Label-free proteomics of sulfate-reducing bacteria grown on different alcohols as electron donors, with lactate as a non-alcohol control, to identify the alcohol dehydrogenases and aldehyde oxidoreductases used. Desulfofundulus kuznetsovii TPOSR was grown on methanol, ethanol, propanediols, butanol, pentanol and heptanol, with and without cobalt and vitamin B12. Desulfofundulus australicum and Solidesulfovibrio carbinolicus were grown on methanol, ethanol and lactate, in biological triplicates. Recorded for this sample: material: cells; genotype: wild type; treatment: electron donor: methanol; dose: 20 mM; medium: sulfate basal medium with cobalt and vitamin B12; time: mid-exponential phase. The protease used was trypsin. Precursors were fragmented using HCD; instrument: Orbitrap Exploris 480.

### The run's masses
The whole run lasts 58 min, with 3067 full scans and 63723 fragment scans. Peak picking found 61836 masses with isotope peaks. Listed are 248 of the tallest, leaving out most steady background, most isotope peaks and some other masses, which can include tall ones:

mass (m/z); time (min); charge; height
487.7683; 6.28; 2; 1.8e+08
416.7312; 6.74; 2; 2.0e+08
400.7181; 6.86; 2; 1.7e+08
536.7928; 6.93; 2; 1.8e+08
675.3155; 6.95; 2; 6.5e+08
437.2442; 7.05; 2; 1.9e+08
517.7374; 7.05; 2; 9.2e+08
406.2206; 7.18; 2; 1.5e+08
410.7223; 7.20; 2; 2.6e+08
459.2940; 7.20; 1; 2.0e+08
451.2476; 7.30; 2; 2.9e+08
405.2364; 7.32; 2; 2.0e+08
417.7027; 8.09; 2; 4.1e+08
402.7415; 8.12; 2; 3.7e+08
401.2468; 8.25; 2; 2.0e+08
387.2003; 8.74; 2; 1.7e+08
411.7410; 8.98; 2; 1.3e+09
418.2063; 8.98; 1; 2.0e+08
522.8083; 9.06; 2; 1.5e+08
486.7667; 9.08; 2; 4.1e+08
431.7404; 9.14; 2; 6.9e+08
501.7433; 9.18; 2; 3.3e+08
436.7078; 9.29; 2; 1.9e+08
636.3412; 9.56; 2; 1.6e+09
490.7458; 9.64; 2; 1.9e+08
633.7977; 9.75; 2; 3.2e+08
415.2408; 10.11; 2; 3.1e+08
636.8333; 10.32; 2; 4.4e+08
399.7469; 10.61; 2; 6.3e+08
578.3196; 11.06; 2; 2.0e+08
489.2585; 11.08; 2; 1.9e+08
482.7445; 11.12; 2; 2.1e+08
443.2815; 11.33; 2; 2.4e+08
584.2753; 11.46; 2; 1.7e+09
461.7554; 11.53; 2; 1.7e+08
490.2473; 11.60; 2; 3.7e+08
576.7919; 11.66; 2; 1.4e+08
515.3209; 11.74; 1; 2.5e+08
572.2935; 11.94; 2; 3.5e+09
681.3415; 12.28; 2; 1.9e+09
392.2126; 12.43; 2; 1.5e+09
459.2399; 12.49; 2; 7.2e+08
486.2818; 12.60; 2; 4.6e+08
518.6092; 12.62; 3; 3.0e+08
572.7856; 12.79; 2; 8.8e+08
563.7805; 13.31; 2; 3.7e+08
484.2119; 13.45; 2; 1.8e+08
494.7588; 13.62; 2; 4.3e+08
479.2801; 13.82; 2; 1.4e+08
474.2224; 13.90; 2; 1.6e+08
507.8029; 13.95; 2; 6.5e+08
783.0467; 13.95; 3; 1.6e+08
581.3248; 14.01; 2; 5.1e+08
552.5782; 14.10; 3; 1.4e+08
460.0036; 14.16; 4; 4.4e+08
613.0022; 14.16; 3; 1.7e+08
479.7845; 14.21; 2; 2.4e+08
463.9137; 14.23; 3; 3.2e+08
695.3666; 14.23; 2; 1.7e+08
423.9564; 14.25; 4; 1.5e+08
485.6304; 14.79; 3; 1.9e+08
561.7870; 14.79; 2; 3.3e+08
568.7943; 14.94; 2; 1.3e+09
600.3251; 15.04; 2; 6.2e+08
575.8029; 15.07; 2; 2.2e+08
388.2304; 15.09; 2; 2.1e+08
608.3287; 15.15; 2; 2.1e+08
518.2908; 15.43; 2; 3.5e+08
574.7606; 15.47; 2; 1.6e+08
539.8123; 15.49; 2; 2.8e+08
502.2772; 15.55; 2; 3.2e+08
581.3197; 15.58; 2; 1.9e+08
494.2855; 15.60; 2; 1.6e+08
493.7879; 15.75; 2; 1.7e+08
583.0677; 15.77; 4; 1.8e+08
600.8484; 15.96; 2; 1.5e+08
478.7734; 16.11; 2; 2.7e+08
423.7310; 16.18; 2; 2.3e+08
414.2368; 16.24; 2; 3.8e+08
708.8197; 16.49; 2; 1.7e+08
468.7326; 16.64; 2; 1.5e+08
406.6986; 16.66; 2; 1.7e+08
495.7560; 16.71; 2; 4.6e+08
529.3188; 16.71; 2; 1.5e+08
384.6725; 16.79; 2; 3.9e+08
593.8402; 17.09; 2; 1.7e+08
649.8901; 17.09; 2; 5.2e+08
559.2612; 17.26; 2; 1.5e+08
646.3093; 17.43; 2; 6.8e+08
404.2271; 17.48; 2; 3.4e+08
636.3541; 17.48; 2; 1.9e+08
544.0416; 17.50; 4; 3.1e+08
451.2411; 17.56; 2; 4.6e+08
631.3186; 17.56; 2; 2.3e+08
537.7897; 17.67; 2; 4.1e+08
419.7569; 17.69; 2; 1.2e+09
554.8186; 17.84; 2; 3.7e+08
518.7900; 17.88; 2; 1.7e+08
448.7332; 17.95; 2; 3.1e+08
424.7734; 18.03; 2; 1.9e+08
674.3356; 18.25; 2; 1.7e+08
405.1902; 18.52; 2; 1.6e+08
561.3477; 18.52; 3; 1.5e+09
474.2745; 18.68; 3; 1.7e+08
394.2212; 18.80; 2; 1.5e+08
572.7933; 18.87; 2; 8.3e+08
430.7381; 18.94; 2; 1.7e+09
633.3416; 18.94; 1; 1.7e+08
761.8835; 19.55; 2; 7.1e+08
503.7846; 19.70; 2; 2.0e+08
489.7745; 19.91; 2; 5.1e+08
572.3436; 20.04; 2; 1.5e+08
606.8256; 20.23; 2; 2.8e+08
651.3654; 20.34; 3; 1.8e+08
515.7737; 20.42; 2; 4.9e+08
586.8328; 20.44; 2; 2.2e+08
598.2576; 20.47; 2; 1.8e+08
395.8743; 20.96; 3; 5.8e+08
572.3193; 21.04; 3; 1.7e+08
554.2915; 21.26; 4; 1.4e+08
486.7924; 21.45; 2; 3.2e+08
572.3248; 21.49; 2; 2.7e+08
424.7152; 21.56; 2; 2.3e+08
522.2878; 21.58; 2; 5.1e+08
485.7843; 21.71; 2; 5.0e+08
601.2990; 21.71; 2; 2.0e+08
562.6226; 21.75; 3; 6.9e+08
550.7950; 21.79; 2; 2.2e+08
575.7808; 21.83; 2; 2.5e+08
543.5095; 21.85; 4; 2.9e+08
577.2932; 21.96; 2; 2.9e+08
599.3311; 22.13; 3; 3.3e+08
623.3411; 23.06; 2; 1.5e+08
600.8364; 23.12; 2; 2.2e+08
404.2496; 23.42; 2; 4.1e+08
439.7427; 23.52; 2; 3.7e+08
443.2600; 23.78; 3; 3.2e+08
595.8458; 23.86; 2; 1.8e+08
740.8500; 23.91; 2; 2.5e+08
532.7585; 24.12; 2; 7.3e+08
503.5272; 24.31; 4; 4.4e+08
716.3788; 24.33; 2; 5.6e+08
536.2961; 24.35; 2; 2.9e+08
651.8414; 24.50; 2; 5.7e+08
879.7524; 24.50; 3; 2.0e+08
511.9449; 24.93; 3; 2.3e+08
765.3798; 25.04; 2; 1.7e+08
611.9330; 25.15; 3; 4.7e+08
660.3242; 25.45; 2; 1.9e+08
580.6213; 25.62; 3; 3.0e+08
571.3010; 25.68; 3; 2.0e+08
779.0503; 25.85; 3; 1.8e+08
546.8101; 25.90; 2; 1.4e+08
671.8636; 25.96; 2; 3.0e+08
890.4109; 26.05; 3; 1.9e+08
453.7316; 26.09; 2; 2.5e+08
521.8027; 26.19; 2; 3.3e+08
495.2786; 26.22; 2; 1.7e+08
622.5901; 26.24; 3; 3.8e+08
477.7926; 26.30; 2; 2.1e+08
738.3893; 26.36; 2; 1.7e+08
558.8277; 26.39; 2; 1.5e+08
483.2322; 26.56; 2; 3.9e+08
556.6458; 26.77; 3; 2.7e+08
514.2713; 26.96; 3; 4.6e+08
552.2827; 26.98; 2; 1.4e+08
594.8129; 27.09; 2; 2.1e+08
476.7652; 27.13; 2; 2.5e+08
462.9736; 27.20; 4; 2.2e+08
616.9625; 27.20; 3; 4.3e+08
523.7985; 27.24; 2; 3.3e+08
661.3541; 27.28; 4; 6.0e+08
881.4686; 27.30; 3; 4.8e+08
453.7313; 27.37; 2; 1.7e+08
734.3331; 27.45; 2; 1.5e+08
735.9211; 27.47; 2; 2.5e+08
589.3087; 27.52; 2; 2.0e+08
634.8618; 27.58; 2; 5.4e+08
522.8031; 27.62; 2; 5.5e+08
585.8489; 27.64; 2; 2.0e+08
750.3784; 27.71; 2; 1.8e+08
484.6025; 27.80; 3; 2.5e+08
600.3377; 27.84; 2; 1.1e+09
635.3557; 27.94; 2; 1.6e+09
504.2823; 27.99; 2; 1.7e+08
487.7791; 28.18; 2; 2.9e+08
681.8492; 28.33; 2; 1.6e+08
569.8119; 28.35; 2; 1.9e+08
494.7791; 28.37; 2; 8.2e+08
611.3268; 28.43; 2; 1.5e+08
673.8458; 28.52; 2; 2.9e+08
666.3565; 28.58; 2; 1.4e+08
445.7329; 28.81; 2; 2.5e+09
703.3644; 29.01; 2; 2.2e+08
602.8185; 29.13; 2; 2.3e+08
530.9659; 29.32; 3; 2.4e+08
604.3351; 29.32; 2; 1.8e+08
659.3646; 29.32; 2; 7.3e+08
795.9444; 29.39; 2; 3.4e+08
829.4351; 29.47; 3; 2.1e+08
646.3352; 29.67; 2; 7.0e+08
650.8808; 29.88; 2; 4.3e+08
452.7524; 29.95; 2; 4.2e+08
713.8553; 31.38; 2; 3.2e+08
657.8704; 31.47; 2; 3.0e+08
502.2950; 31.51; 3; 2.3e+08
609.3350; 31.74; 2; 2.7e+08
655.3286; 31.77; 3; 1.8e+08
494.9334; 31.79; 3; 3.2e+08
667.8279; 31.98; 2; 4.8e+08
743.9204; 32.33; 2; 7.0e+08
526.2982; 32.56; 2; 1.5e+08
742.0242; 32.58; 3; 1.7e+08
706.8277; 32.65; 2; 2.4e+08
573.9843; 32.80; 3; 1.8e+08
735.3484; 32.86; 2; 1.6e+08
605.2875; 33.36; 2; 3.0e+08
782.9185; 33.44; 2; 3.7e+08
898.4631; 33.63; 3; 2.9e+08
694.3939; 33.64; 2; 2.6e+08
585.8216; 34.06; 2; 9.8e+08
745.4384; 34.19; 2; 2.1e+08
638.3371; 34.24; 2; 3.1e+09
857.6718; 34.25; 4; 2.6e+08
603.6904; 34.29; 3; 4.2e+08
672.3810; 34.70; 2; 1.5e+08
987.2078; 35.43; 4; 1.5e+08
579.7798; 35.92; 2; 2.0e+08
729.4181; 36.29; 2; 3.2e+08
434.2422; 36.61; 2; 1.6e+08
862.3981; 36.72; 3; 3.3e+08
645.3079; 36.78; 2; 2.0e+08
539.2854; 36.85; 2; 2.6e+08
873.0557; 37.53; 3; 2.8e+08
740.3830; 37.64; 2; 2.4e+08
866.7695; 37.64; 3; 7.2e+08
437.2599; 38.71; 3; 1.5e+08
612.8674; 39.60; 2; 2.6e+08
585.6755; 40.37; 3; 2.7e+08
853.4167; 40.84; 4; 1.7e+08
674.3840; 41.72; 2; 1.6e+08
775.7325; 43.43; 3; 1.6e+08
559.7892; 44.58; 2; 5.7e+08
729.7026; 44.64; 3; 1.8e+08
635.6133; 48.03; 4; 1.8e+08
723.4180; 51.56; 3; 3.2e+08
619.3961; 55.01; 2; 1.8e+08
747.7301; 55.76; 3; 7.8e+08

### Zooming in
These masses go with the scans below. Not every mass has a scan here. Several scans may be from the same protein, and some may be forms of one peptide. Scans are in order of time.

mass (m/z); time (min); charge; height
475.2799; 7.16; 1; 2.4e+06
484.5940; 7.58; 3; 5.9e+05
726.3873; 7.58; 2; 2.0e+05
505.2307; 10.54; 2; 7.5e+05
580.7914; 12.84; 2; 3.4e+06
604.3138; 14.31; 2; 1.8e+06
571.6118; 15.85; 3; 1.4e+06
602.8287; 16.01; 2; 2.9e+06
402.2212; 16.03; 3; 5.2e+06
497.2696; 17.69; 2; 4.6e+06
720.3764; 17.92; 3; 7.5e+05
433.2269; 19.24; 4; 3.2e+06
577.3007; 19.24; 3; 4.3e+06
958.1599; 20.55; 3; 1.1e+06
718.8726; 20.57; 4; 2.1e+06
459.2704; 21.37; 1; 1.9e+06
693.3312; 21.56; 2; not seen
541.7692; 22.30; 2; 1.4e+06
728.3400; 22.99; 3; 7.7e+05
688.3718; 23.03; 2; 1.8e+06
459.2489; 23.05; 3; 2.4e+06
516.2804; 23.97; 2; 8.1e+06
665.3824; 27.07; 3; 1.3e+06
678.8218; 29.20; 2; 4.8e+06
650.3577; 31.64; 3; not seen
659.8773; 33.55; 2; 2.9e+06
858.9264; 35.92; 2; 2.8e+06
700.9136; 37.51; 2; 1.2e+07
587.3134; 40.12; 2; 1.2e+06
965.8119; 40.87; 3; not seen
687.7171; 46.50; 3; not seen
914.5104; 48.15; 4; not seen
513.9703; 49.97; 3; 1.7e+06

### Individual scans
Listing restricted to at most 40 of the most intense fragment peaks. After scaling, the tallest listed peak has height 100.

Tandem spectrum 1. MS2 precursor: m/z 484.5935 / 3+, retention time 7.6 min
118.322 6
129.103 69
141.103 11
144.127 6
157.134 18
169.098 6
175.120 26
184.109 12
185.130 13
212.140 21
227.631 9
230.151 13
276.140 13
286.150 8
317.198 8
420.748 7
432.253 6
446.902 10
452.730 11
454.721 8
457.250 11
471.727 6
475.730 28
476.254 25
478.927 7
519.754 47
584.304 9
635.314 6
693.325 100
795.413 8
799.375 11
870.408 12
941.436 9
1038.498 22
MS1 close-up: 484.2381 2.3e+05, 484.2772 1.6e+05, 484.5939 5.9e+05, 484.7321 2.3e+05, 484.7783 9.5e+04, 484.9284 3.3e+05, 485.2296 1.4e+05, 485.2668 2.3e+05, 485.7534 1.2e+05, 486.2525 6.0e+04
Rank 1: LATKPAATDEHAAR - secure, 99%
Source protein: Exodeoxyribonuclease V subunit alpha (recD, A0A4P6HK50, Solidesulfovibrio carbinolicus)
Assignments: 157.134: a2 | 175.120: y1 | 185.130: b2 | 227.631: y4^2+ | 317.198: y3 | 446.902: y13^3+ | 478.927: prec-17^3+ | 519.754: y10^2+ | 799.375: y7 | 870.408: y8 | 941.436: y9 | 1038.498: y10

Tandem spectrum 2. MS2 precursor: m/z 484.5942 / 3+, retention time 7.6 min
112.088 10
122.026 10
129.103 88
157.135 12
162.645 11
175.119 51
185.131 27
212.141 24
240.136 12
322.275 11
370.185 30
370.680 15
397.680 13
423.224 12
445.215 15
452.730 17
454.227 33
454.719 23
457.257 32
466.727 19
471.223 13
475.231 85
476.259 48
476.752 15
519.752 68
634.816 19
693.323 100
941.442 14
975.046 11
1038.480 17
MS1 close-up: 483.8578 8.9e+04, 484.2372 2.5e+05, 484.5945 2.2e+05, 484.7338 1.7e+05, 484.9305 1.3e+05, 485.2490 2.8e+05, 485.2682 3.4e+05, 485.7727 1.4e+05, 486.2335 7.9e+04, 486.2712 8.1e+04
Same precursor as scan 1 and at about the same time. Shared peaks include scan 1's b2, y1, y9, y10 and y10^2+.
Rank 1: LATKPAATDEHAAR - probable, 90%
Source protein: Exodeoxyribonuclease V subunit alpha (recD, A0A4P6HK50, Solidesulfovibrio carbinolicus)
Assignments: 112.088: immonium R-17 | 157.135: a2 | 175.119: y1 | 185.131: b2 | 240.136: internal PAA | 471.223: y9^2+ | 519.752: y10^2+ | 941.442: y9 | 1038.480: y10

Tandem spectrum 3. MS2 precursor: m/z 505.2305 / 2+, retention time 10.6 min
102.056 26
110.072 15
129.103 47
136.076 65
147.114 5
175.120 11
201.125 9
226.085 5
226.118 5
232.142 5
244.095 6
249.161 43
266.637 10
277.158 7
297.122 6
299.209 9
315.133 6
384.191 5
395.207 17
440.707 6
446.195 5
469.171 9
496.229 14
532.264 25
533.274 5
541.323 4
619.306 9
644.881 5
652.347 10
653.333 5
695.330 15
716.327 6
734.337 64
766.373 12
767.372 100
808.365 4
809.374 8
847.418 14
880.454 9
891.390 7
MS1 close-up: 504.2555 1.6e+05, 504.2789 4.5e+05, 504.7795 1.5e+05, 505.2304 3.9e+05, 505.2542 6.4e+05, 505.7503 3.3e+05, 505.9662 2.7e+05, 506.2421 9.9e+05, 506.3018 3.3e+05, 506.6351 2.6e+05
Rank 1: ENAYHYGR - secure, 99%
Source protein: Elongation factor 4 (lepA, A0A4P6HY67, Solidesulfovibrio carbinolicus)
Assignments: 102.056: a1 | 110.072: immonium H | 136.076: immonium Y | 175.120: y1 | 226.085: b2-18 | 232.142: y2 | 244.095: b2 | 266.637: y4^2+ | 297.122: b3-18 | 315.133: b3 | 395.207: y3 | 440.707: y7^2+ | 496.229: prec-18^2+ | 532.264: y4 | 695.330: y5 | 766.373: y6

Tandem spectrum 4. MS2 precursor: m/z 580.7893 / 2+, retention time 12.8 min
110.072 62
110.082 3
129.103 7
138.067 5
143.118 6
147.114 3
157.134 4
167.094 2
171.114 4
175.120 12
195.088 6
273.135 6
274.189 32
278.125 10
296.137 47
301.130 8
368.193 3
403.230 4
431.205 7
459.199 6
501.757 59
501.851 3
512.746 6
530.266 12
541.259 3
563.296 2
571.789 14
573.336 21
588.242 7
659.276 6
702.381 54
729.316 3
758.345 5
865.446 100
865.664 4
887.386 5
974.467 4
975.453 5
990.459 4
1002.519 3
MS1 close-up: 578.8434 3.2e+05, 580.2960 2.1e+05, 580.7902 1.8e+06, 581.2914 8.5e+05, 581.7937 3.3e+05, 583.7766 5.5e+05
Rank 1: TGHYEAVEVR - secure, 99%
Source protein: Multifunctional fusion protein (msrB, A0A4P6I3A7, Solidesulfovibrio carbinolicus)
Assignments: 110.072: immonium H | 143.118: internal AV-28 | 167.094: internal GH-28 | 171.114: internal AV | 175.120: y1 | 195.088: internal GH | 273.135: internal HY-28 | 274.189: y2 | 278.125: b3-18 | 296.137: b3 | 301.130: internal HY | 403.230: y3 | 431.205: a4 | 459.199: b4 | 501.757: y8^2+ | 530.266: y9^2+ | 571.789: prec-18^2+ | 573.336: y5 | 588.242: b5 | 659.276: b6 | 702.381: y6 | 758.345: b7 | 865.446: y7 | 887.386: b8 | 1002.519: y8

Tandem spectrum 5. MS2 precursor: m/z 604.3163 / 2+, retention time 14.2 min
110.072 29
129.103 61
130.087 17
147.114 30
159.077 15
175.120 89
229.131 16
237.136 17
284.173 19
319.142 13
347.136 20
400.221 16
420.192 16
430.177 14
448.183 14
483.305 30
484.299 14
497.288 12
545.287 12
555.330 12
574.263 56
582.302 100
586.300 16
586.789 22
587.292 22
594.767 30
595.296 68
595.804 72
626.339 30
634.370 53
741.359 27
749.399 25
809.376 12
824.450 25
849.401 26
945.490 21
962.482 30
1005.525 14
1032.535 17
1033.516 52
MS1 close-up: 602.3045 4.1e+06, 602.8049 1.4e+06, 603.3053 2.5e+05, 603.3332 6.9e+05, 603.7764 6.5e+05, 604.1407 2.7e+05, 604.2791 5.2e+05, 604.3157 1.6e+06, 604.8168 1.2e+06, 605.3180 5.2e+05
Rank 1: TGSGRDQFLAR - secure, 99%
Source protein: Multifunctional fusion protein (msrB, A0A4P6I3A7, Solidesulfovibrio carbinolicus)
Assignments: 159.077: b2 | 175.120: y1 | 229.131: y2-17 | 545.287: y10-17^2+ | 574.263: b6 | 595.804: prec-17^2+ | 634.370: y5 | 749.399: y6 | 849.401: b8 | 945.490: y8-17 | 962.482: b9 | 1005.525: a10 | 1032.535: y9-17 | 1033.516: b10

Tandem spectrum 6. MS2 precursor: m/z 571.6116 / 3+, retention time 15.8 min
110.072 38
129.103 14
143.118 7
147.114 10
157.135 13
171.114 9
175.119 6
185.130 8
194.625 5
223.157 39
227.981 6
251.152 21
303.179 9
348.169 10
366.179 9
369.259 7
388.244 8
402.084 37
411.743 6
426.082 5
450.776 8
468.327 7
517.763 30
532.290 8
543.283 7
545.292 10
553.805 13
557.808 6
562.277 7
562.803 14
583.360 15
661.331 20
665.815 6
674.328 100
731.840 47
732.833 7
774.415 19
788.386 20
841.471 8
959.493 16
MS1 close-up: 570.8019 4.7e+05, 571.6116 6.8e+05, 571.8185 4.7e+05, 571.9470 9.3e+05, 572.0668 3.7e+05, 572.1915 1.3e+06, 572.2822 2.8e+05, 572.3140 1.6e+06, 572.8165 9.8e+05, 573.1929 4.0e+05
Rank 1: HIDPTDAGGQFADRGR - probable, 90%
Source protein: Multifunctional fusion protein (msrB, A0A4P6I3A7, Solidesulfovibrio carbinolicus)
Assignments: 110.072: immonium H | 175.119: y1 | 194.625: y3^2+ | 223.157: a2 | 251.152: b2 | 348.169: b3-18 | 366.179: b3 | 388.244: y3 | 517.763: y10^2+ | 665.815: y13-17^2+ | 674.328: y13^2+ | 731.840: y14^2+ | 732.833: b14-17^2+ | 788.386: y15^2+
Further peaks fit a co-eluting peptide: ALGQIETQGAR, 2+, precursor 572.31. Ions: 185.130: b2 | 303.179: y3 | 532.290: y5 | 661.331: y6 | 774.415: y7 | 959.493: y9

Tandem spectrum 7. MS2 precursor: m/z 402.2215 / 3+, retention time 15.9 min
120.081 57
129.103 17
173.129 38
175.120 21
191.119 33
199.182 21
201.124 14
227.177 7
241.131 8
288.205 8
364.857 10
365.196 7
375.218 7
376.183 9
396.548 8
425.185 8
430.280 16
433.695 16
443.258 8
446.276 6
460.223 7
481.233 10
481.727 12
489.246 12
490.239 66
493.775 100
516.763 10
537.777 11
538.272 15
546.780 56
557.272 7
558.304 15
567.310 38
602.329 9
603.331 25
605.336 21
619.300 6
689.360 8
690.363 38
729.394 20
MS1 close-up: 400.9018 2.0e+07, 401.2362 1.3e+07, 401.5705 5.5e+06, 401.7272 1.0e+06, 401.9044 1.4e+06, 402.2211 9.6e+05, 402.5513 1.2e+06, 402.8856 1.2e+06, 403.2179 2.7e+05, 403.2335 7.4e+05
Rank 1: AFTRPSDAALR - secure, 99%
Source protein: Multifunctional fusion protein (msrB, A0A4P6I3A7, Solidesulfovibrio carbinolicus)
Assignments: 120.081: immonium F | 175.120: y1 | 191.119: a2 | 288.205: y2 | 365.196: y7^2+ | 396.548: prec-17^3+ | 430.280: y4 | 493.775: y9^2+ | 558.304: y10-18^2+ | 567.310: y10^2+ | 729.394: y7

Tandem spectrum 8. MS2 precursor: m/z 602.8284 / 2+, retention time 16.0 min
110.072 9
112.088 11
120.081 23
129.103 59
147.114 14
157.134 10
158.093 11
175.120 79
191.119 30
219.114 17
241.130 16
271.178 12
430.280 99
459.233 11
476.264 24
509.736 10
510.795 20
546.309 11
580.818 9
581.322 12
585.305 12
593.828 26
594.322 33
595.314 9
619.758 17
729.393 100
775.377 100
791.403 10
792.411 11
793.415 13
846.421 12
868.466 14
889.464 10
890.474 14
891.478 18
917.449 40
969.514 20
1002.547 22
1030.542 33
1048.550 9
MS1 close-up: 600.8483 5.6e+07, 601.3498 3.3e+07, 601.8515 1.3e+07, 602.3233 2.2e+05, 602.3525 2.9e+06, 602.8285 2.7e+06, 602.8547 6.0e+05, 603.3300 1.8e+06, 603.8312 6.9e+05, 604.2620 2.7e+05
The same neutral mass as scan 7, in a different charge state and at about the same time. The peaks in common include scan 7's y1, y4 and y7.
Rank 1: AFTRPSDAALR - secure, 99%
Source protein: Multifunctional fusion protein (msrB, A0A4P6I3A7, Solidesulfovibrio carbinolicus)
Assignments: 112.088: immonium R-17 | 120.081: immonium F | 158.093: y1-17 | 175.120: y1 | 191.119: a2 | 219.114: b2 | 271.178: y2-17 | 430.280: y4 | 459.233: b9^2+ | 476.264: b4 | 593.828: prec-18^2+ | 729.393: y7 | 775.377: b7 | 846.421: b8 | 868.466: y8-17 | 917.449: b9 | 969.514: y9-17 | 1002.547: a10 | 1030.542: b10

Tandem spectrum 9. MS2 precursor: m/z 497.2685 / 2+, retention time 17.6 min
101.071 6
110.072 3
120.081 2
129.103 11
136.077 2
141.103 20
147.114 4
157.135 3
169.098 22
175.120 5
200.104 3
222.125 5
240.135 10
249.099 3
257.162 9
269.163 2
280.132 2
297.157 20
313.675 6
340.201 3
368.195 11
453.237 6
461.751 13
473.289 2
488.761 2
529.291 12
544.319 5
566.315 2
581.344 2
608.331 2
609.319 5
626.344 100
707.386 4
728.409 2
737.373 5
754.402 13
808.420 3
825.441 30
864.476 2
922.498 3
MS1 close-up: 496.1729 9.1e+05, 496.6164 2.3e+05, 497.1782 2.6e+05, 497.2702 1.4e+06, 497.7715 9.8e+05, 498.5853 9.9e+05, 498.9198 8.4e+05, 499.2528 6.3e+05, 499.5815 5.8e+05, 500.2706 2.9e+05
Rank 1: APAQPPAWR - secure, 99%
Source protein: Multifunctional fusion protein (msrB, A0A4P6I3A7, Solidesulfovibrio carbinolicus)
Assignments: 101.071: immonium Q | 141.103: a2 | 169.098: b2 | 175.120: y1 | 200.104: internal AQ | 222.125: b3-18 | 240.135: b3 | 297.157: internal PAQ | 313.675: y5^2+ | 340.201: a4 | 368.195: b4 | 453.237: y8-17^2+ | 461.751: y8^2+ | 488.761: prec-17^2+ | 529.291: y4 | 609.319: y5-17 | 626.344: y5 | 737.373: y6-17 | 754.402: y6 | 808.420: y7-17 | 825.441: y7 | 922.498: y8

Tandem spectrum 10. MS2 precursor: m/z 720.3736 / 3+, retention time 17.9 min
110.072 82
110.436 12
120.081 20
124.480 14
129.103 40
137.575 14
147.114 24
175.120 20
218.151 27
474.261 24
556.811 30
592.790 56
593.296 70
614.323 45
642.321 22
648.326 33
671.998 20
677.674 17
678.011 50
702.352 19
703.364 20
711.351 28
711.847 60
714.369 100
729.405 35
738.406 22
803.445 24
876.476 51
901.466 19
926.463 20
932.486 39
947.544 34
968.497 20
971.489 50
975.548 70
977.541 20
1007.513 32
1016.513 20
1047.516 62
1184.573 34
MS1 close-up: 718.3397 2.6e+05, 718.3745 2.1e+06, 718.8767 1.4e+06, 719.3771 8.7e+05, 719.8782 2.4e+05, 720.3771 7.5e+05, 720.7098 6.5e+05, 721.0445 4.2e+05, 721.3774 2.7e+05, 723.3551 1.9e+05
Rank 1: QYRPAIFVHDEAQRTEAK - secure, 99%
Source protein: Multifunctional fusion protein (msrB, A0A4P6I3A7, Solidesulfovibrio carbinolicus)
Assignments: 110.072: immonium H | 120.081: immonium F | 129.103: y1-18 | 147.114: y1 | 218.151: y2 | 556.811: b9^2+ | 592.790: y10^2+ | 593.296: y10^2+ M+1 | 614.323: b10^2+ | 642.321: y11^2+ | 714.369: b12^2+ | 729.405: b6 | 803.445: y7 | 876.476: b7 | 932.486: y8 | 971.489: b16^2+ | 975.548: b8 | 1007.513: y17-17^2+ | 1047.516: y9 | 1184.573: y10

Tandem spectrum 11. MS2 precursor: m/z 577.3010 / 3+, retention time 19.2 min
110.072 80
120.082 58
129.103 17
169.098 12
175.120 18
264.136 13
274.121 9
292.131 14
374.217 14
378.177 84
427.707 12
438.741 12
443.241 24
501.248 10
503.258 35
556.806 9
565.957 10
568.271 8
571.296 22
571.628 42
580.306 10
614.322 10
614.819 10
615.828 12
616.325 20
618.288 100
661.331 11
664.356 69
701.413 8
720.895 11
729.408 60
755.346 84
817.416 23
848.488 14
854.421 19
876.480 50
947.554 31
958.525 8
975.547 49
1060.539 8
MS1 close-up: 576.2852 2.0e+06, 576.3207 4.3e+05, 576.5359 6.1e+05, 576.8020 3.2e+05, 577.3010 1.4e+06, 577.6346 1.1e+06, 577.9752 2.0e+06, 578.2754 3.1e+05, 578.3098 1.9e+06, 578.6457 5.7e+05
Relative to scan 10, the neutral mass is about 429.22 Da lighter. Shared peaks include scan 10's b6, b7, b8, b9^2+ and b10^2+. Shifted by that mass, divided by the ion's charge: that scan's y7 to 374.217 (y3 here), y8 to 503.258 (y4 here), y9 to 618.288 (y5 here), y10 to 755.346 (y6 here), y10^2+ to 378.177 (y6^2+ here).
Rank 1: QYRPAIFVHDEAQR - secure, 99%
Source protein: Multifunctional fusion protein (msrB, A0A4P6I3A7, Solidesulfovibrio carbinolicus)
Assignments: 110.072: immonium H | 120.082: immonium F | 169.098: internal PA | 175.120: y1 | 264.136: a2 | 274.121: b2-18 | 292.131: b2 | 374.217: y3 | 378.177: y6^2+ | 427.707: y7^2+ | 438.741: b7^2+ | 501.248: y8^2+ | 503.258: y4 | 556.806: b9^2+ | 571.296: prec-18^3+ | 571.628: prec-17^3+ | 614.322: b10^2+ | 614.819: b10^2+ M+1 | 616.325: b5 | 618.288: y5 | 701.413: a6 | 729.408: b6 | 755.346: y6 | 848.488: a7 | 854.421: y7 | 876.480: b7 | 947.554: a8 | 958.525: b8-17 | 975.547: b8

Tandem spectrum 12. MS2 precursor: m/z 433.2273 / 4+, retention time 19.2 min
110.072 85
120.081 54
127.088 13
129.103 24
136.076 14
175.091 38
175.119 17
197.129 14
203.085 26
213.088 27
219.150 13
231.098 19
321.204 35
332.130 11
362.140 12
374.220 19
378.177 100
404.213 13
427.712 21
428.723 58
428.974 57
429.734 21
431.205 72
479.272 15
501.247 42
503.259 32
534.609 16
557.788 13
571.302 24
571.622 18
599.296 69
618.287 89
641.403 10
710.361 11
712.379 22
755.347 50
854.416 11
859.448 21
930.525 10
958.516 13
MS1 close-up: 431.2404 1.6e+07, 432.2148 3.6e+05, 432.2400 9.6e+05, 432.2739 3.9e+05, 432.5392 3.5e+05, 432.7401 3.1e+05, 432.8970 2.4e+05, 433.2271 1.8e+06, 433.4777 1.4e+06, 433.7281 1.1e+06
The same neutral mass as scan 11, in a different charge state and at about the same time. Shared peaks include scan 11's y3, y4, y5, y6, y6^2+, y7, y7^2+ and y8^2+.
Rank 1: QYRPAIFVHDEAQR - secure, 99%
Source protein: Multifunctional fusion protein (msrB, A0A4P6I3A7, Solidesulfovibrio carbinolicus)
Assignments: 110.072: immonium H | 120.081: immonium F | 136.076: immonium Y | 175.119: y1 | 374.220: y3 | 378.177: y6^2+ | 427.712: y7^2+ | 428.723: prec-18^4+ | 428.974: prec-17^4+ | 429.734: b7-18^2+ | 431.205: b3-17 | 479.272: b8-18^2+ | 501.247: y8^2+ | 503.259: y4 | 534.609: y13^3+ | 557.788: y9^2+ | 599.296: b5-17 | 618.287: y5 | 712.379: b6-17 | 755.347: y6 | 854.416: y7 | 859.448: b7-17 | 958.516: b8-17

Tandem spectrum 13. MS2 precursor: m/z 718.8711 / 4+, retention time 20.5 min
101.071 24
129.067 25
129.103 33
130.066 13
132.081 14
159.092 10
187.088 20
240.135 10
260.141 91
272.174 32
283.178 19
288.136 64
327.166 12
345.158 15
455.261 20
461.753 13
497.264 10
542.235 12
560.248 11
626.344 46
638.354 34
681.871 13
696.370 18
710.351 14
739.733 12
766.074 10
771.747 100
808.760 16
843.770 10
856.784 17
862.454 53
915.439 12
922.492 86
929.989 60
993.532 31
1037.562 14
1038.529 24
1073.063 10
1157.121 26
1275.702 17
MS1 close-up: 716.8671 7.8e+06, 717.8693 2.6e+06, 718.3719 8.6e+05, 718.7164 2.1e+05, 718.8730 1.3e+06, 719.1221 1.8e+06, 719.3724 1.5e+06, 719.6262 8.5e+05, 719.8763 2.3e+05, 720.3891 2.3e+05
Against scan 9, the neutral mass is about 1878.93 Da heavier. Shared peaks include scan 9's y5, y8 and y8^2+.
Rank 1: TWGSQPAASKPAGEAASPGKAPAQPPAWR - probable, 90%
Source protein: Multifunctional fusion protein (msrB, A0A4P6I3A7, Solidesulfovibrio carbinolicus)
Assignments: 101.071: immonium Q | 129.067: internal AG | 159.092: immonium W | 240.135: internal PAA | 260.141: a2 | 283.178: internal PGK | 288.136: b2 | 327.166: internal PAAS | 345.158: b3 | 455.261: internal PAASK | 461.753: y8^2+ | 497.264: y9^2+ | 542.235: b5-18 | 560.248: b5 | 626.344: y5 | 638.354: y12^2+ | 681.871: y13^2+ | 771.747: y24^3+ | 862.454: y27^3+ | 922.492: y8 | 929.989: y19^2+ | 993.532: y9 | 1037.562: y21^2+ | 1073.063: y22^2+ | 1157.121: y24^2+ | 1275.702: y12

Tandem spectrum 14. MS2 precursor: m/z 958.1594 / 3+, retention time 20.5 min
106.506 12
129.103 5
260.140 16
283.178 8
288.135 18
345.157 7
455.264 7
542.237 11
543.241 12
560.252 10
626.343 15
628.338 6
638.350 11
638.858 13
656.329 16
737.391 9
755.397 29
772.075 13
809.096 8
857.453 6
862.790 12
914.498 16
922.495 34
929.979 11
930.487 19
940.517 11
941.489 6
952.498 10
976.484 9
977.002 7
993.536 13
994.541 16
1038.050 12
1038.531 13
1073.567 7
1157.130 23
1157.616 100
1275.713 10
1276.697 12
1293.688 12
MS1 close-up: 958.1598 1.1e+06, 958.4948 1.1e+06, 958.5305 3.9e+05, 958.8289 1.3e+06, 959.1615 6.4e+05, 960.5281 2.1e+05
Same neutral mass as scan 13, in a different charge state and at about the same time. The peaks in common include scan 13's b5, y5, y8, y9, y12, y12^2+, y19^2+ and y24^2+.
Rank 1: TWGSQPAASKPAGEAASPGKAPAQPPAWR - probable, 90%
Source protein: Multifunctional fusion protein (msrB, A0A4P6I3A7, Solidesulfovibrio carbinolicus)
Assignments: 260.140: a2 | 283.178: internal PGK | 288.135: b2 | 345.157: b3 | 455.264: internal PAASK | 542.237: b5-18 | 560.252: b5 | 626.343: y5 | 638.350: y12^2+ | 638.858: y12^2+ M+1 | 737.391: y6-17 | 922.495: y8 | 929.979: y19^2+ | 930.487: y19^2+ M+1 | 952.498: prec-17^3+ | 976.484: y9-17 | 993.536: y9 | 994.541: y9 M+1 | 1157.130: y24^2+ | 1275.713: y12

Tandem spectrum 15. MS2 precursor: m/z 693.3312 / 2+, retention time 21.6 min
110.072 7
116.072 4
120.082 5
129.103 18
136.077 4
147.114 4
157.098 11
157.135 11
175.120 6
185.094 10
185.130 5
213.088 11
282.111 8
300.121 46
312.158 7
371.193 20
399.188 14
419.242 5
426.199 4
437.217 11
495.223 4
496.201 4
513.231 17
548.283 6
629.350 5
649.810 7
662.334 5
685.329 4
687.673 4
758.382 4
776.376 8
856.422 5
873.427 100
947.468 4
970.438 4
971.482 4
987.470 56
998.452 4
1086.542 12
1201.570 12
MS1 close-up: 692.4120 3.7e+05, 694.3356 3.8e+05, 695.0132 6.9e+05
Rank 1: SPDVNPNNERFP - secure, 99%
Source protein: CDP-glycerol--poly(Glycerophosphate) glycerophosphotransferase (C3Y92_20500, A0A4P6HSG8, Solidesulfovibrio carbinolicus)
Assignments: 116.072: y1 | 120.082: immonium F | 157.098: a2 | 185.094: b2 | 213.088: internal PD | 282.111: b3-18 | 300.121: b3 | 312.158: internal PDV | 371.193: a4 | 399.188: b4 | 419.242: y3 | 426.199: internal PDVN | 437.217: y7^2+ | 495.223: b5-18 | 496.201: b5-17 | 513.231: b5 | 548.283: y4 | 649.810: y11^2+ | 662.334: y5 | 776.376: y6 | 873.427: y7 | 970.438: y8-17 | 987.470: y8 | 1086.542: y9 | 1201.570: y10

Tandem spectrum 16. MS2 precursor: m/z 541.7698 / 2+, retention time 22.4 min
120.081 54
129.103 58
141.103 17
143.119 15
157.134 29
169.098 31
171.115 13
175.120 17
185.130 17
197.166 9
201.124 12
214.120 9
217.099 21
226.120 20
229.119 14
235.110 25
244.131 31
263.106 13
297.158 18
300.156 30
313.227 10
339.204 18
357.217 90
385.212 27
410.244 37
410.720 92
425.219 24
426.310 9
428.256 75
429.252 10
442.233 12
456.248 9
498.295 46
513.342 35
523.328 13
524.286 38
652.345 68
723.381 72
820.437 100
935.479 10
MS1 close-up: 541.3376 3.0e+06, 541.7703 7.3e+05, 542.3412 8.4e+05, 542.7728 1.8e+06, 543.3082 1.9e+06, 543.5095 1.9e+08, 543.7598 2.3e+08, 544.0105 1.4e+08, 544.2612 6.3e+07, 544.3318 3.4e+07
Rank 1: FDPAQVSYR - secure, 99%
Source protein: Multifunctional fusion protein (msrB, A0A4P6I3A7, Solidesulfovibrio carbinolicus)
Assignments: 120.081: immonium F | 141.103: internal PA-28 | 169.098: internal PA | 175.120: y1 | 235.110: a2 | 263.106: b2 | 297.158: internal PAQ | 410.720: y7^2+ | 425.219: y3 | 524.286: y4 | 652.345: y5 | 723.381: y6 | 820.437: y7

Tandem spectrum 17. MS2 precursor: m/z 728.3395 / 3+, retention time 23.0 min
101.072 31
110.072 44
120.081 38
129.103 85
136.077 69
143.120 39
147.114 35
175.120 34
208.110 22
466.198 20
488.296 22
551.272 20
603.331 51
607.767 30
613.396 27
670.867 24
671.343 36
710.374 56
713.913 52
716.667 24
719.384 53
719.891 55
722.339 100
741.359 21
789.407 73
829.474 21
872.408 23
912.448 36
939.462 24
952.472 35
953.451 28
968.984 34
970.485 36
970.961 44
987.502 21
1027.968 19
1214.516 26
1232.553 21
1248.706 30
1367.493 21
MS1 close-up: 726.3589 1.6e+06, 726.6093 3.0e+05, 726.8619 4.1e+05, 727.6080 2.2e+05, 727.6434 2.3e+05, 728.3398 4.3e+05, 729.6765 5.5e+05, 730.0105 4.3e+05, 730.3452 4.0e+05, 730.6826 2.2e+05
Rank 1: QDGTERPFDNAYWDNKAR - probable, 90%
Source protein: Multifunctional fusion protein (msrB, A0A4P6I3A7, Solidesulfovibrio carbinolicus)
Assignments: 101.072: a1 | 120.081: immonium F | 136.077: immonium Y | 175.120: y1 | 488.296: y4 | 603.331: y5 | 607.767: b11-17^2+ | 722.339: prec-18^3+ | 789.407: y6 | 952.472: y7 | 1027.968: y17^2+ | 1214.516: b11-17

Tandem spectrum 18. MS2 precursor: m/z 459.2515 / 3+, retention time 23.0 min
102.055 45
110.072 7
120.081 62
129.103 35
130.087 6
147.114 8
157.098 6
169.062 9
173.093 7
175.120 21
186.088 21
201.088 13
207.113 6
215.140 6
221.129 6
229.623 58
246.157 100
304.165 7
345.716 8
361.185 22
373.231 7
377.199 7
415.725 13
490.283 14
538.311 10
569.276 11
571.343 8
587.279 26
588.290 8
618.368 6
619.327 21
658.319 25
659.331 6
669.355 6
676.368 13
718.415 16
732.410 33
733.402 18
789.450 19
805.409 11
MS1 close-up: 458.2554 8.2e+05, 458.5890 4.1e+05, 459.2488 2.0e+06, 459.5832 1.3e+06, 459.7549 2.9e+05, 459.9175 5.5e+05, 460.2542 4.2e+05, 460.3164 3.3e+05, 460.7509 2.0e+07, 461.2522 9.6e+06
Rank 1: LKELSFAEPDAR - probable, 90%
Source protein: CDP-glycerol--poly(Glycerophosphate) glycerophosphotransferase (C3Y92_20500, A0A4P6HSG8, Solidesulfovibrio carbinolicus)
Assignments: 102.055: immonium E | 120.081: immonium F | 173.093: internal AE-28 | 175.120: y1 | 201.088: internal AE | 229.623: y4^2+ | 246.157: y2 | 361.185: y3 | 569.276: y5-18 | 571.343: b5 | 587.279: y5 | 658.319: y6 | 718.415: b6 | 789.450: b7

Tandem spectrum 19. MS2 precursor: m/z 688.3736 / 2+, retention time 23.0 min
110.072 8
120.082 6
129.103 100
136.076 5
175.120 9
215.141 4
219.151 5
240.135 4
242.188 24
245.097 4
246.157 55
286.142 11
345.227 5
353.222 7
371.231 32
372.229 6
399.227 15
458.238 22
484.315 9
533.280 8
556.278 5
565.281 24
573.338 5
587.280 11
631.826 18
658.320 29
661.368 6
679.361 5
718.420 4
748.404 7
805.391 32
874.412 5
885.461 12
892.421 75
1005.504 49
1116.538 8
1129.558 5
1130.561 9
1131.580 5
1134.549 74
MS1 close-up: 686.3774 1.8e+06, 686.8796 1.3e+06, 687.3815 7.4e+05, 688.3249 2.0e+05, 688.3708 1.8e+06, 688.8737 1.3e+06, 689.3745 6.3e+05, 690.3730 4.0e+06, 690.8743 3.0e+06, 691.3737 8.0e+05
Same neutral mass as scan 18, in a different charge state and at about the same time. The peaks in common include scan 18's b6, y1, y2, y5 and y6.
Rank 1: LKELSFAEPDAR - probable, 90%
Source protein: CDP-glycerol--poly(Glycerophosphate) glycerophosphotransferase (C3Y92_20500, A0A4P6HSG8, Solidesulfovibrio carbinolicus)
Assignments: 120.082: immonium F | 175.120: y1 | 242.188: b2 | 246.157: y2 | 353.222: b3-18 | 371.231: b3 | 458.238: y4 | 484.315: b4 | 587.280: y5 | 631.826: y11^2+ | 658.320: y6 | 679.361: prec-18^2+ | 718.420: b6 | 805.391: y7 | 874.412: y8-18 | 892.421: y8 | 1005.504: y9 | 1116.538: y10-18 | 1134.549: y10

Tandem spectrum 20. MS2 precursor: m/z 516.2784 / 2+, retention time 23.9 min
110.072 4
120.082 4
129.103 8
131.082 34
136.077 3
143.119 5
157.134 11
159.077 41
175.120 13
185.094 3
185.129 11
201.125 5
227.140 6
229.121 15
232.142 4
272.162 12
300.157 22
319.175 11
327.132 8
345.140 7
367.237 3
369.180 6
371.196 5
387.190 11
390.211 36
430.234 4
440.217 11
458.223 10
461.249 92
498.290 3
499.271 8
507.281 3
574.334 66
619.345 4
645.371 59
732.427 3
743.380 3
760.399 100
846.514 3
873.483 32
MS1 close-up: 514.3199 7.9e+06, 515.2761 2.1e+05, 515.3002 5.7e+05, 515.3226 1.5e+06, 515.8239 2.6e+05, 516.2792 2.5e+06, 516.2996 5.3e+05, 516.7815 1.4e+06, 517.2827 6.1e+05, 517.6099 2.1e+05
Rank 1: SALDALAASGR - secure, 99%
Source protein: Multifunctional fusion protein (msrB, A0A4P6I3A7, Solidesulfovibrio carbinolicus)
Assignments: 131.082: a2 | 157.134: internal AL-28 | 159.077: b2 | 175.120: y1 | 185.129: internal AL | 201.125: internal LD-28 | 229.121: internal LD | 232.142: y2 | 272.162: b3 | 300.157: internal ALD | 319.175: y3 | 369.180: b4-18 | 371.196: internal ALDA | 387.190: b4 | 390.211: y4 | 430.234: a5 | 440.217: b5-18 | 458.223: b5 | 461.249: y5 | 574.334: y6 | 645.371: y7 | 760.399: y8 | 873.483: y9

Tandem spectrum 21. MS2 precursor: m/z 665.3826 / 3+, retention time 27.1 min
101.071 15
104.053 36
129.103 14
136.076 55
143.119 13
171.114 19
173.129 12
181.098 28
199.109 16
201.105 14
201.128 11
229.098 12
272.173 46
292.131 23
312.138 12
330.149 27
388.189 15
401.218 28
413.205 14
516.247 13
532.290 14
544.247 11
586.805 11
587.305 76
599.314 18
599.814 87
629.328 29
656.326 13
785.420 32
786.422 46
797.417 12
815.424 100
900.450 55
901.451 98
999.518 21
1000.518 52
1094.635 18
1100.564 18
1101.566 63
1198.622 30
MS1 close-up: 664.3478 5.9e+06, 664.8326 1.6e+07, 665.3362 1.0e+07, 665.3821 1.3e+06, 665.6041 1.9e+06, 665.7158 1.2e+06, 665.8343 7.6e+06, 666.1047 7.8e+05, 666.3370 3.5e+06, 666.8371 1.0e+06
Rank 1: VETLSGTVIPVDNPSKLPK - uncertain, 60%
Source protein: Elongation factor 4 (lepA, A0A4P6HY67, Solidesulfovibrio carbinolicus), if the peptide is right
Assignments: 129.103: y1-18 | 587.305: b6 | 1094.635: y10
Further peaks fit a co-eluting peptide: MPTVDGVIDEPR, 2+, precursor 664.83. Ions: 272.173: y2 | 330.149: b3 | 401.218: y3 | 544.247: b5 | 629.328: y5 | 785.420: y7 | 1100.564: y10

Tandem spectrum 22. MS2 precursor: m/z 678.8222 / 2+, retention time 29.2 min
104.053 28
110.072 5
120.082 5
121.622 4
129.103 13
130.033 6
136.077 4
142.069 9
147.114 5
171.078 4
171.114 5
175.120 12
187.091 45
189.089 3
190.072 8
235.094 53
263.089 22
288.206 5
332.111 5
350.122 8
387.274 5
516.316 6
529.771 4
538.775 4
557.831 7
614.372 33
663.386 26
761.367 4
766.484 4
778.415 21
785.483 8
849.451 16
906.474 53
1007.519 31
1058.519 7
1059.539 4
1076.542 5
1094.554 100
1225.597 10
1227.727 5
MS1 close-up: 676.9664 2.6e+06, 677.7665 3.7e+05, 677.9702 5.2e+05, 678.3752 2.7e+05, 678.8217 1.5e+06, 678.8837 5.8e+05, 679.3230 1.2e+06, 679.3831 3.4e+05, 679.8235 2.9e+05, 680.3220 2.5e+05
Rank 1: MMSTGADFEVIR - secure, 99%
Source protein: Elongation factor 4 (lepA, A0A4P6HY67, Solidesulfovibrio carbinolicus)
Assignments: 104.053: immonium M | 120.082: immonium F | 171.078: internal ST-18 | 175.120: y1 | 189.089: internal ST | 235.094: a2 | 263.089: b2 | 288.206: y2 | 332.111: b3-18 | 350.122: b3 | 387.274: y3 | 516.316: y4 | 538.775: y10-18^2+ | 663.386: y5 | 778.415: y6 | 849.451: y7 | 906.474: y8 | 1007.519: y9 | 1076.542: y10-18 | 1094.554: y10 | 1225.597: y11

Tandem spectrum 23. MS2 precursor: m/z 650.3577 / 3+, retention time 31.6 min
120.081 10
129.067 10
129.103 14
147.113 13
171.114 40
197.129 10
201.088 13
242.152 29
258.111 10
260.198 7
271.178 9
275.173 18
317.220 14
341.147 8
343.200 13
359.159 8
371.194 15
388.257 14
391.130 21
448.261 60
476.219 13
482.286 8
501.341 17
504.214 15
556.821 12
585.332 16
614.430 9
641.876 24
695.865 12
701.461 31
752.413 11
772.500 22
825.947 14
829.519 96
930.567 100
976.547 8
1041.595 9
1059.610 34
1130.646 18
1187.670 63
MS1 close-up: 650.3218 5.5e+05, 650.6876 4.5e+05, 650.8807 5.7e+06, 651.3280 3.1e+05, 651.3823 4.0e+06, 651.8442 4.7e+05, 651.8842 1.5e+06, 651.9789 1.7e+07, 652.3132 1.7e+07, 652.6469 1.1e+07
Rank 1: AGGLFIDNGKYAFLHAVR - probable, 90%
Source protein: CDP-glycerol--poly(Glycerophosphate) glycerophosphotransferase (C3Y92_20500, A0A4P6HSG8, Solidesulfovibrio carbinolicus)
Assignments: 120.081: immonium F | 129.067: b2 | 482.286: y4 | 695.865: y12^2+ | 752.413: y13^2+ | 825.947: y14^2+ | 976.547: y8
Further peaks fit a co-eluting peptide: IGAETGASILLGAK, 2+, precursor 650.88. Ions: 147.113: y1 | 171.114: b2 | 242.152: b3 | 275.173: y3 | 371.194: b4 | 388.257: y4 | 501.341: y5 | 614.430: y6 | 701.461: y7 | 772.500: y8 | 829.519: y9 | 930.567: y10 | 1059.610: y11 | 1130.646: y12 | 1187.670: y13

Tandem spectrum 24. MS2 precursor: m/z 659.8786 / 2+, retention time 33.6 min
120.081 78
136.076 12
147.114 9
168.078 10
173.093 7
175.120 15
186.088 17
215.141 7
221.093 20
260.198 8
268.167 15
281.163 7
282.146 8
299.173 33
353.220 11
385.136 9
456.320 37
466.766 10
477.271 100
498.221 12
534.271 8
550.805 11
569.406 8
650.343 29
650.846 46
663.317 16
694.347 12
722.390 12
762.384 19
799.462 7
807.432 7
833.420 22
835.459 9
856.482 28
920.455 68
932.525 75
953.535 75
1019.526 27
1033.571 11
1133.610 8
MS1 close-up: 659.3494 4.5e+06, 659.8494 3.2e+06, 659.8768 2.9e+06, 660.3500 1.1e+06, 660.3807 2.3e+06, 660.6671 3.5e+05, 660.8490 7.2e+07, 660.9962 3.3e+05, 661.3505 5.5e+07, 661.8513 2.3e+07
Rank 1: ATLTPLAFEVTR - secure, 99%
Source protein: Multifunctional fusion protein (msrB, A0A4P6I3A7, Solidesulfovibrio carbinolicus)
Assignments: 120.081: immonium F | 173.093: b2 | 175.120: y1 | 268.167: b3-18 | 466.766: y8^2+ | 722.390: y6 | 932.525: y8 | 1033.571: y9
Further peaks fit a co-eluting peptide: QGLVSAVELMDR, 2+, precursor 659.35. Ions: 186.088: b2 | 299.173: b3 | 534.271: y4 | 663.317: y5 | 762.384: y6 | 833.420: y7 | 920.455: y8 | 1019.526: y9

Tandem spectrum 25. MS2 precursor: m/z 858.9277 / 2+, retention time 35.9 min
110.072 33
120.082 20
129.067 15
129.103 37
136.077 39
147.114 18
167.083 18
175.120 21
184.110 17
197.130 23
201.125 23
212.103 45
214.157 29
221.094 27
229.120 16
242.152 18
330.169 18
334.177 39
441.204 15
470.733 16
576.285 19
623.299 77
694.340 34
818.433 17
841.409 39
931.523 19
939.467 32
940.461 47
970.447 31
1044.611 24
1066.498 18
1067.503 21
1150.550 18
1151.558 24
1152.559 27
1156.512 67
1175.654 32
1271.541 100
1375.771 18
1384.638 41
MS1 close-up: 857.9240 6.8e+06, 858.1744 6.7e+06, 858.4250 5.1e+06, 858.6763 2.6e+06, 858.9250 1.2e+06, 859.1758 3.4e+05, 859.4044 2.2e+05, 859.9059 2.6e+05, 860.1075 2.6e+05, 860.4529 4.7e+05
Rank 1: no confident match

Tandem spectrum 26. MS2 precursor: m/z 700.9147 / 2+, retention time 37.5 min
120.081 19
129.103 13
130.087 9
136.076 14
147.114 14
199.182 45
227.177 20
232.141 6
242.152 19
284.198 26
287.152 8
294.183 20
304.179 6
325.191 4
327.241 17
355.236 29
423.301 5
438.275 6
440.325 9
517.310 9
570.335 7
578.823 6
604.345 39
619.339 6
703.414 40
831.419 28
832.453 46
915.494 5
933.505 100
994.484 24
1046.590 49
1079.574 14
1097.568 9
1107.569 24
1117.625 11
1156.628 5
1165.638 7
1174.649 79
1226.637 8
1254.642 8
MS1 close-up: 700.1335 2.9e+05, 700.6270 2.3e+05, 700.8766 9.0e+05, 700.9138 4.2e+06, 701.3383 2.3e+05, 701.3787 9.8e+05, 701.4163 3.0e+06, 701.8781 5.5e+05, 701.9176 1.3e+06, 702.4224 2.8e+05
Rank 1: LLGALTEVSTALGR - secure, 99%
Source protein: CDP-glycerol--poly(Glycerophosphate) glycerophosphotransferase (C3Y92_20500, A0A4P6HSG8, Solidesulfovibrio carbinolicus)
Assignments: 199.182: a2 | 227.177: b2 | 232.141: y2 | 242.152: internal LGA | 284.198: b3 | 327.241: a4 | 355.236: b4 | 517.310: y5 | 578.823: y12-18^2+ | 604.345: y6 | 703.414: y7 | 832.453: y8 | 915.494: y9-18 | 933.505: y9 | 1046.590: y10 | 1117.625: y11 | 1156.628: y12-18 | 1174.649: y12

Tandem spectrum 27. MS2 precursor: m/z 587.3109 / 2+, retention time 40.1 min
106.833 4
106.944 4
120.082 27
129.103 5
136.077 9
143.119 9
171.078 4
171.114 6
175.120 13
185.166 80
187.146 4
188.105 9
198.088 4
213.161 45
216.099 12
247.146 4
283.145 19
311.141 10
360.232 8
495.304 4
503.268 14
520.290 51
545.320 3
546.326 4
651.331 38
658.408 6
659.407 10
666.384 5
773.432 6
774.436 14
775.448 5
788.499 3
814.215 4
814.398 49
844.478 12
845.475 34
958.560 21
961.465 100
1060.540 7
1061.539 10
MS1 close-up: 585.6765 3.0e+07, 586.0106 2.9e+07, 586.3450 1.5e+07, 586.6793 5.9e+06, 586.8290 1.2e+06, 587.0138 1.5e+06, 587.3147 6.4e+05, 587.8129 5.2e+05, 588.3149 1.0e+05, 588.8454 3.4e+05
Rank 1: IVFYMPTFR - secure, 99%
Source protein: CDP-glycerol--poly(Glycerophosphate) glycerophosphotransferase (C3Y92_20500, A0A4P6HSG8, Solidesulfovibrio carbinolicus)
Assignments: 120.082: immonium F | 136.077: immonium Y | 175.120: y1 | 185.166: a2 | 213.161: b2 | 247.146: internal VF | 283.145: internal FY-28 | 311.141: internal FY | 360.232: b3 | 503.268: y4-17 | 520.290: y4 | 651.331: y5 | 814.398: y6 | 961.465: y7 | 1060.540: y8

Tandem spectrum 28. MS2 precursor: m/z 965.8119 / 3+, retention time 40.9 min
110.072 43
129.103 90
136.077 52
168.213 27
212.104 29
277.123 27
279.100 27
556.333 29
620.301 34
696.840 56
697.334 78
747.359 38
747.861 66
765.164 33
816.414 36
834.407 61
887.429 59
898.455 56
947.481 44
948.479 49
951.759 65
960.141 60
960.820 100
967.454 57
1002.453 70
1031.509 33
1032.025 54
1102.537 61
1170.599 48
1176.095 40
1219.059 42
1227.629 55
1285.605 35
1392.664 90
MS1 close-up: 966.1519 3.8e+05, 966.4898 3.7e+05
Rank 1: AADGKDYILNLIDTPGHVDFSYEVSR - uncertain, 60%
Source protein: Elongation factor 4 (lepA, A0A4P6HY67, Solidesulfovibrio carbinolicus), if the peptide is right
Assignments: 110.072: immonium H | 136.077: immonium Y | 696.840: y12^2+ | 747.359: y13^2+ | 747.861: y13^2+ M+1 | 834.407: b8 | 887.429: y7 | 947.481: b9 | 948.479: b9 M+1 | 960.141: prec-17^3+ | 1002.453: y8 | 1031.509: y18^2+ | 1392.664: y12

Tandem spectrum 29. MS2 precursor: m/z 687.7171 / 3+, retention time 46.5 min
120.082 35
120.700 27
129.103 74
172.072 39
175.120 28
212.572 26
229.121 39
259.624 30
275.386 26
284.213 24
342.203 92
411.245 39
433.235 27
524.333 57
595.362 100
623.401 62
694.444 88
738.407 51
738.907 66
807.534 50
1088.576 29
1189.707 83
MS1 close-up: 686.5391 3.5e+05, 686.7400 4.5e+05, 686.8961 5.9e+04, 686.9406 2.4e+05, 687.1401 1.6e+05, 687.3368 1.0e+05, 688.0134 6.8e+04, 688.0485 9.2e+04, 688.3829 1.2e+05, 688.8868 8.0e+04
Rank 1: LDIMINGDPVDALAVIVHR - secure, 99%
Source protein: Elongation factor 4 (lepA, A0A4P6HY67, Solidesulfovibrio carbinolicus)
Assignments: 172.072: internal NG | 175.120: y1 | 229.121: b2 | 342.203: b3 | 411.245: y3 | 524.333: y4 | 595.362: y11^2+ | 623.401: y5 | 694.444: y6 | 738.407: y14^2+ | 738.907: y14^2+ M+1 | 807.534: y7 | 1189.707: y11

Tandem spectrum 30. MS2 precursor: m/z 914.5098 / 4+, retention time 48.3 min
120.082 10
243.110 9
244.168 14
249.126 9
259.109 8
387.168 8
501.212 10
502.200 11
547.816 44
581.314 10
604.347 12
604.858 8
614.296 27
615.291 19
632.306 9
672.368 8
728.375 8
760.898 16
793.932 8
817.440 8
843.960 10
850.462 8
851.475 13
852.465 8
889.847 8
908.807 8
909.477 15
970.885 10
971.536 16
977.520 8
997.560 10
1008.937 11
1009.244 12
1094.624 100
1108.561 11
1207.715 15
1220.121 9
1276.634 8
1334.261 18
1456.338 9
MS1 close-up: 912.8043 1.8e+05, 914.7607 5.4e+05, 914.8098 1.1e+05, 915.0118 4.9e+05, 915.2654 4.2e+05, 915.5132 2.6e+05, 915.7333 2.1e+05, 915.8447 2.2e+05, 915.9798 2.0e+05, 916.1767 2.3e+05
Rank 1: EFGANLIATAPSVVYKVETLSGTVIPVDNPSKLPK - uncertain, 60%
Source protein: Elongation factor 4 (lepA, A0A4P6HY67, Solidesulfovibrio carbinolicus), if the peptide is right
Assignments: 120.082: immonium F | 243.110: internal GAN | 244.168: y2 | 249.126: a2 | 259.109: b2-18 | 387.168: b4-18 | 501.212: b5-18 | 502.200: b5-17 | 547.816: y10^2+ | 614.296: b6-18 | 615.291: b6-17 | 632.306: b6 | 728.375: b7-17 | 889.847: y25^3+ | 970.885: y28^3+ | 997.560: y9 | 1094.624: y10 | 1207.715: y11 | 1334.261: y25^2+

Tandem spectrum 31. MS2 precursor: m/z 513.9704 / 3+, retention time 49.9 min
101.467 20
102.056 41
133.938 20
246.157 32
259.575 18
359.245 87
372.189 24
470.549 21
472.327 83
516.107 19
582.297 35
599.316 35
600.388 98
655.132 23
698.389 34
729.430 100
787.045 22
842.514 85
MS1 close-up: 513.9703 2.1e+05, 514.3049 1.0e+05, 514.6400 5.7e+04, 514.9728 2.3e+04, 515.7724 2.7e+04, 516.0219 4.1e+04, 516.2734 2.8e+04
Rank 1: TGVNVGAVLEQIIAR - secure, 99%
Source protein: Elongation factor 4 (lepA, A0A4P6HY67, Solidesulfovibrio carbinolicus)
Assignments: 102.056: immonium E | 246.157: y2 | 359.245: y3 | 372.189: b4 | 472.327: y4 | 582.297: b7-17 | 599.316: b7 | 600.388: y5 | 698.389: b8 | 729.430: y6 | 842.514: y7

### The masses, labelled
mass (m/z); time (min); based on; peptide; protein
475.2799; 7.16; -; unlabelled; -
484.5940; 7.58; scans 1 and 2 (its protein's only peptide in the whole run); LATKPAATDEHAAR; recD (rests on one peptide)
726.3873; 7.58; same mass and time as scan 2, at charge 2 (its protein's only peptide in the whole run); LATKPAATDEHAAR; recD (rests on one peptide)
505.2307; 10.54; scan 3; ENAYHYGR; lepA
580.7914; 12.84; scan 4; TGHYEAVEVR; msrB
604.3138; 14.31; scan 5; TGSGRDQFLAR; msrB
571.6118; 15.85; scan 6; HIDPTDAGGQFADRGR; msrB
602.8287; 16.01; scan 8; AFTRPSDAALR; msrB
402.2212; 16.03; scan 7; AFTRPSDAALR; msrB
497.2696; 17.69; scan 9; APAQPPAWR; msrB
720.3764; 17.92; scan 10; QYRPAIFVHDEAQRTEAK; msrB
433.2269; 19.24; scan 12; QYRPAIFVHDEAQR; msrB
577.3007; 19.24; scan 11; QYRPAIFVHDEAQR; msrB
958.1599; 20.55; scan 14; TWGSQPAASKPAGEAASPGKAPAQPPAWR; msrB
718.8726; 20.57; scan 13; TWGSQPAASKPAGEAASPGKAPAQPPAWR; msrB
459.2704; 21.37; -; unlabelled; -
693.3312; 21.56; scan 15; SPDVNPNNERFP; CDP-glycerol--poly(Glycerophosphate) glycerophosphotransferase (A0A4P6HSG8)
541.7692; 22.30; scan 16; FDPAQVSYR; msrB
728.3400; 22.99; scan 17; QDGTERPFDNAYWDNKAR; msrB
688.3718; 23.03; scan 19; LKELSFAEPDAR; CDP-glycerol--poly(Glycerophosphate) glycerophosphotransferase (A0A4P6HSG8)
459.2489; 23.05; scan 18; LKELSFAEPDAR; CDP-glycerol--poly(Glycerophosphate) glycerophosphotransferase (A0A4P6HSG8)
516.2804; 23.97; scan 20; SALDALAASGR; msrB
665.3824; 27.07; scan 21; VETLSGTVIPVDNPSKLPK (uncertain); lepA, if the peptide is right
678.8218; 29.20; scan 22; MMSTGADFEVIR; lepA
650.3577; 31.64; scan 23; AGGLFIDNGKYAFLHAVR; CDP-glycerol--poly(Glycerophosphate) glycerophosphotransferase (A0A4P6HSG8)
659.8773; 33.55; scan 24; ATLTPLAFEVTR; msrB
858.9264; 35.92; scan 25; unlabelled; -
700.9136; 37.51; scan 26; LLGALTEVSTALGR; CDP-glycerol--poly(Glycerophosphate) glycerophosphotransferase (A0A4P6HSG8)
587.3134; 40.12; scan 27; IVFYMPTFR; CDP-glycerol--poly(Glycerophosphate) glycerophosphotransferase (A0A4P6HSG8)
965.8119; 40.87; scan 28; AADGKDYILNLIDTPGHVDFSYEVSR (uncertain); lepA, if the peptide is right
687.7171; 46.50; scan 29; LDIMINGDPVDALAVIVHR; lepA
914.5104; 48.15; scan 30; EFGANLIATAPSVVYKVETLSGTVIPVDNPSKLPK (uncertain); lepA, if the peptide is right
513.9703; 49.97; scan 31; TGVNVGAVLEQIIAR; lepA

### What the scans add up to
- Scans 3, 22, 29 and 31: 4 peptides of Elongation factor 4 (lepA, A0A4P6HY67, Solidesulfovibrio carbinolicus). These scans cover residues 167-181, 227-238 and 486-512 of its 600 residues. Scans 21, 28 and 30 may belong here too.
- Scans 4, 5, 6, 7, 8, 9, 10, 11, 12, 13, 14, 16, 17, 20 and 24: 12 peptides of Multifunctional fusion protein (msrB, A0A4P6I3A7, Solidesulfovibrio carbinolicus). These scans cover residues 95-113, 122-166 and 204-284 of its 389 residues.
- Scans 15, 18, 19, 23, 26 and 27: 5 peptides of CDP-glycerol--poly(Glycerophosphate) glycerophosphotransferase (C3Y92_20500, A0A4P6HSG8, Solidesulfovibrio carbinolicus). These scans cover residues 31-48, 218-226, 367-378 and 383-408 of its 408 residues.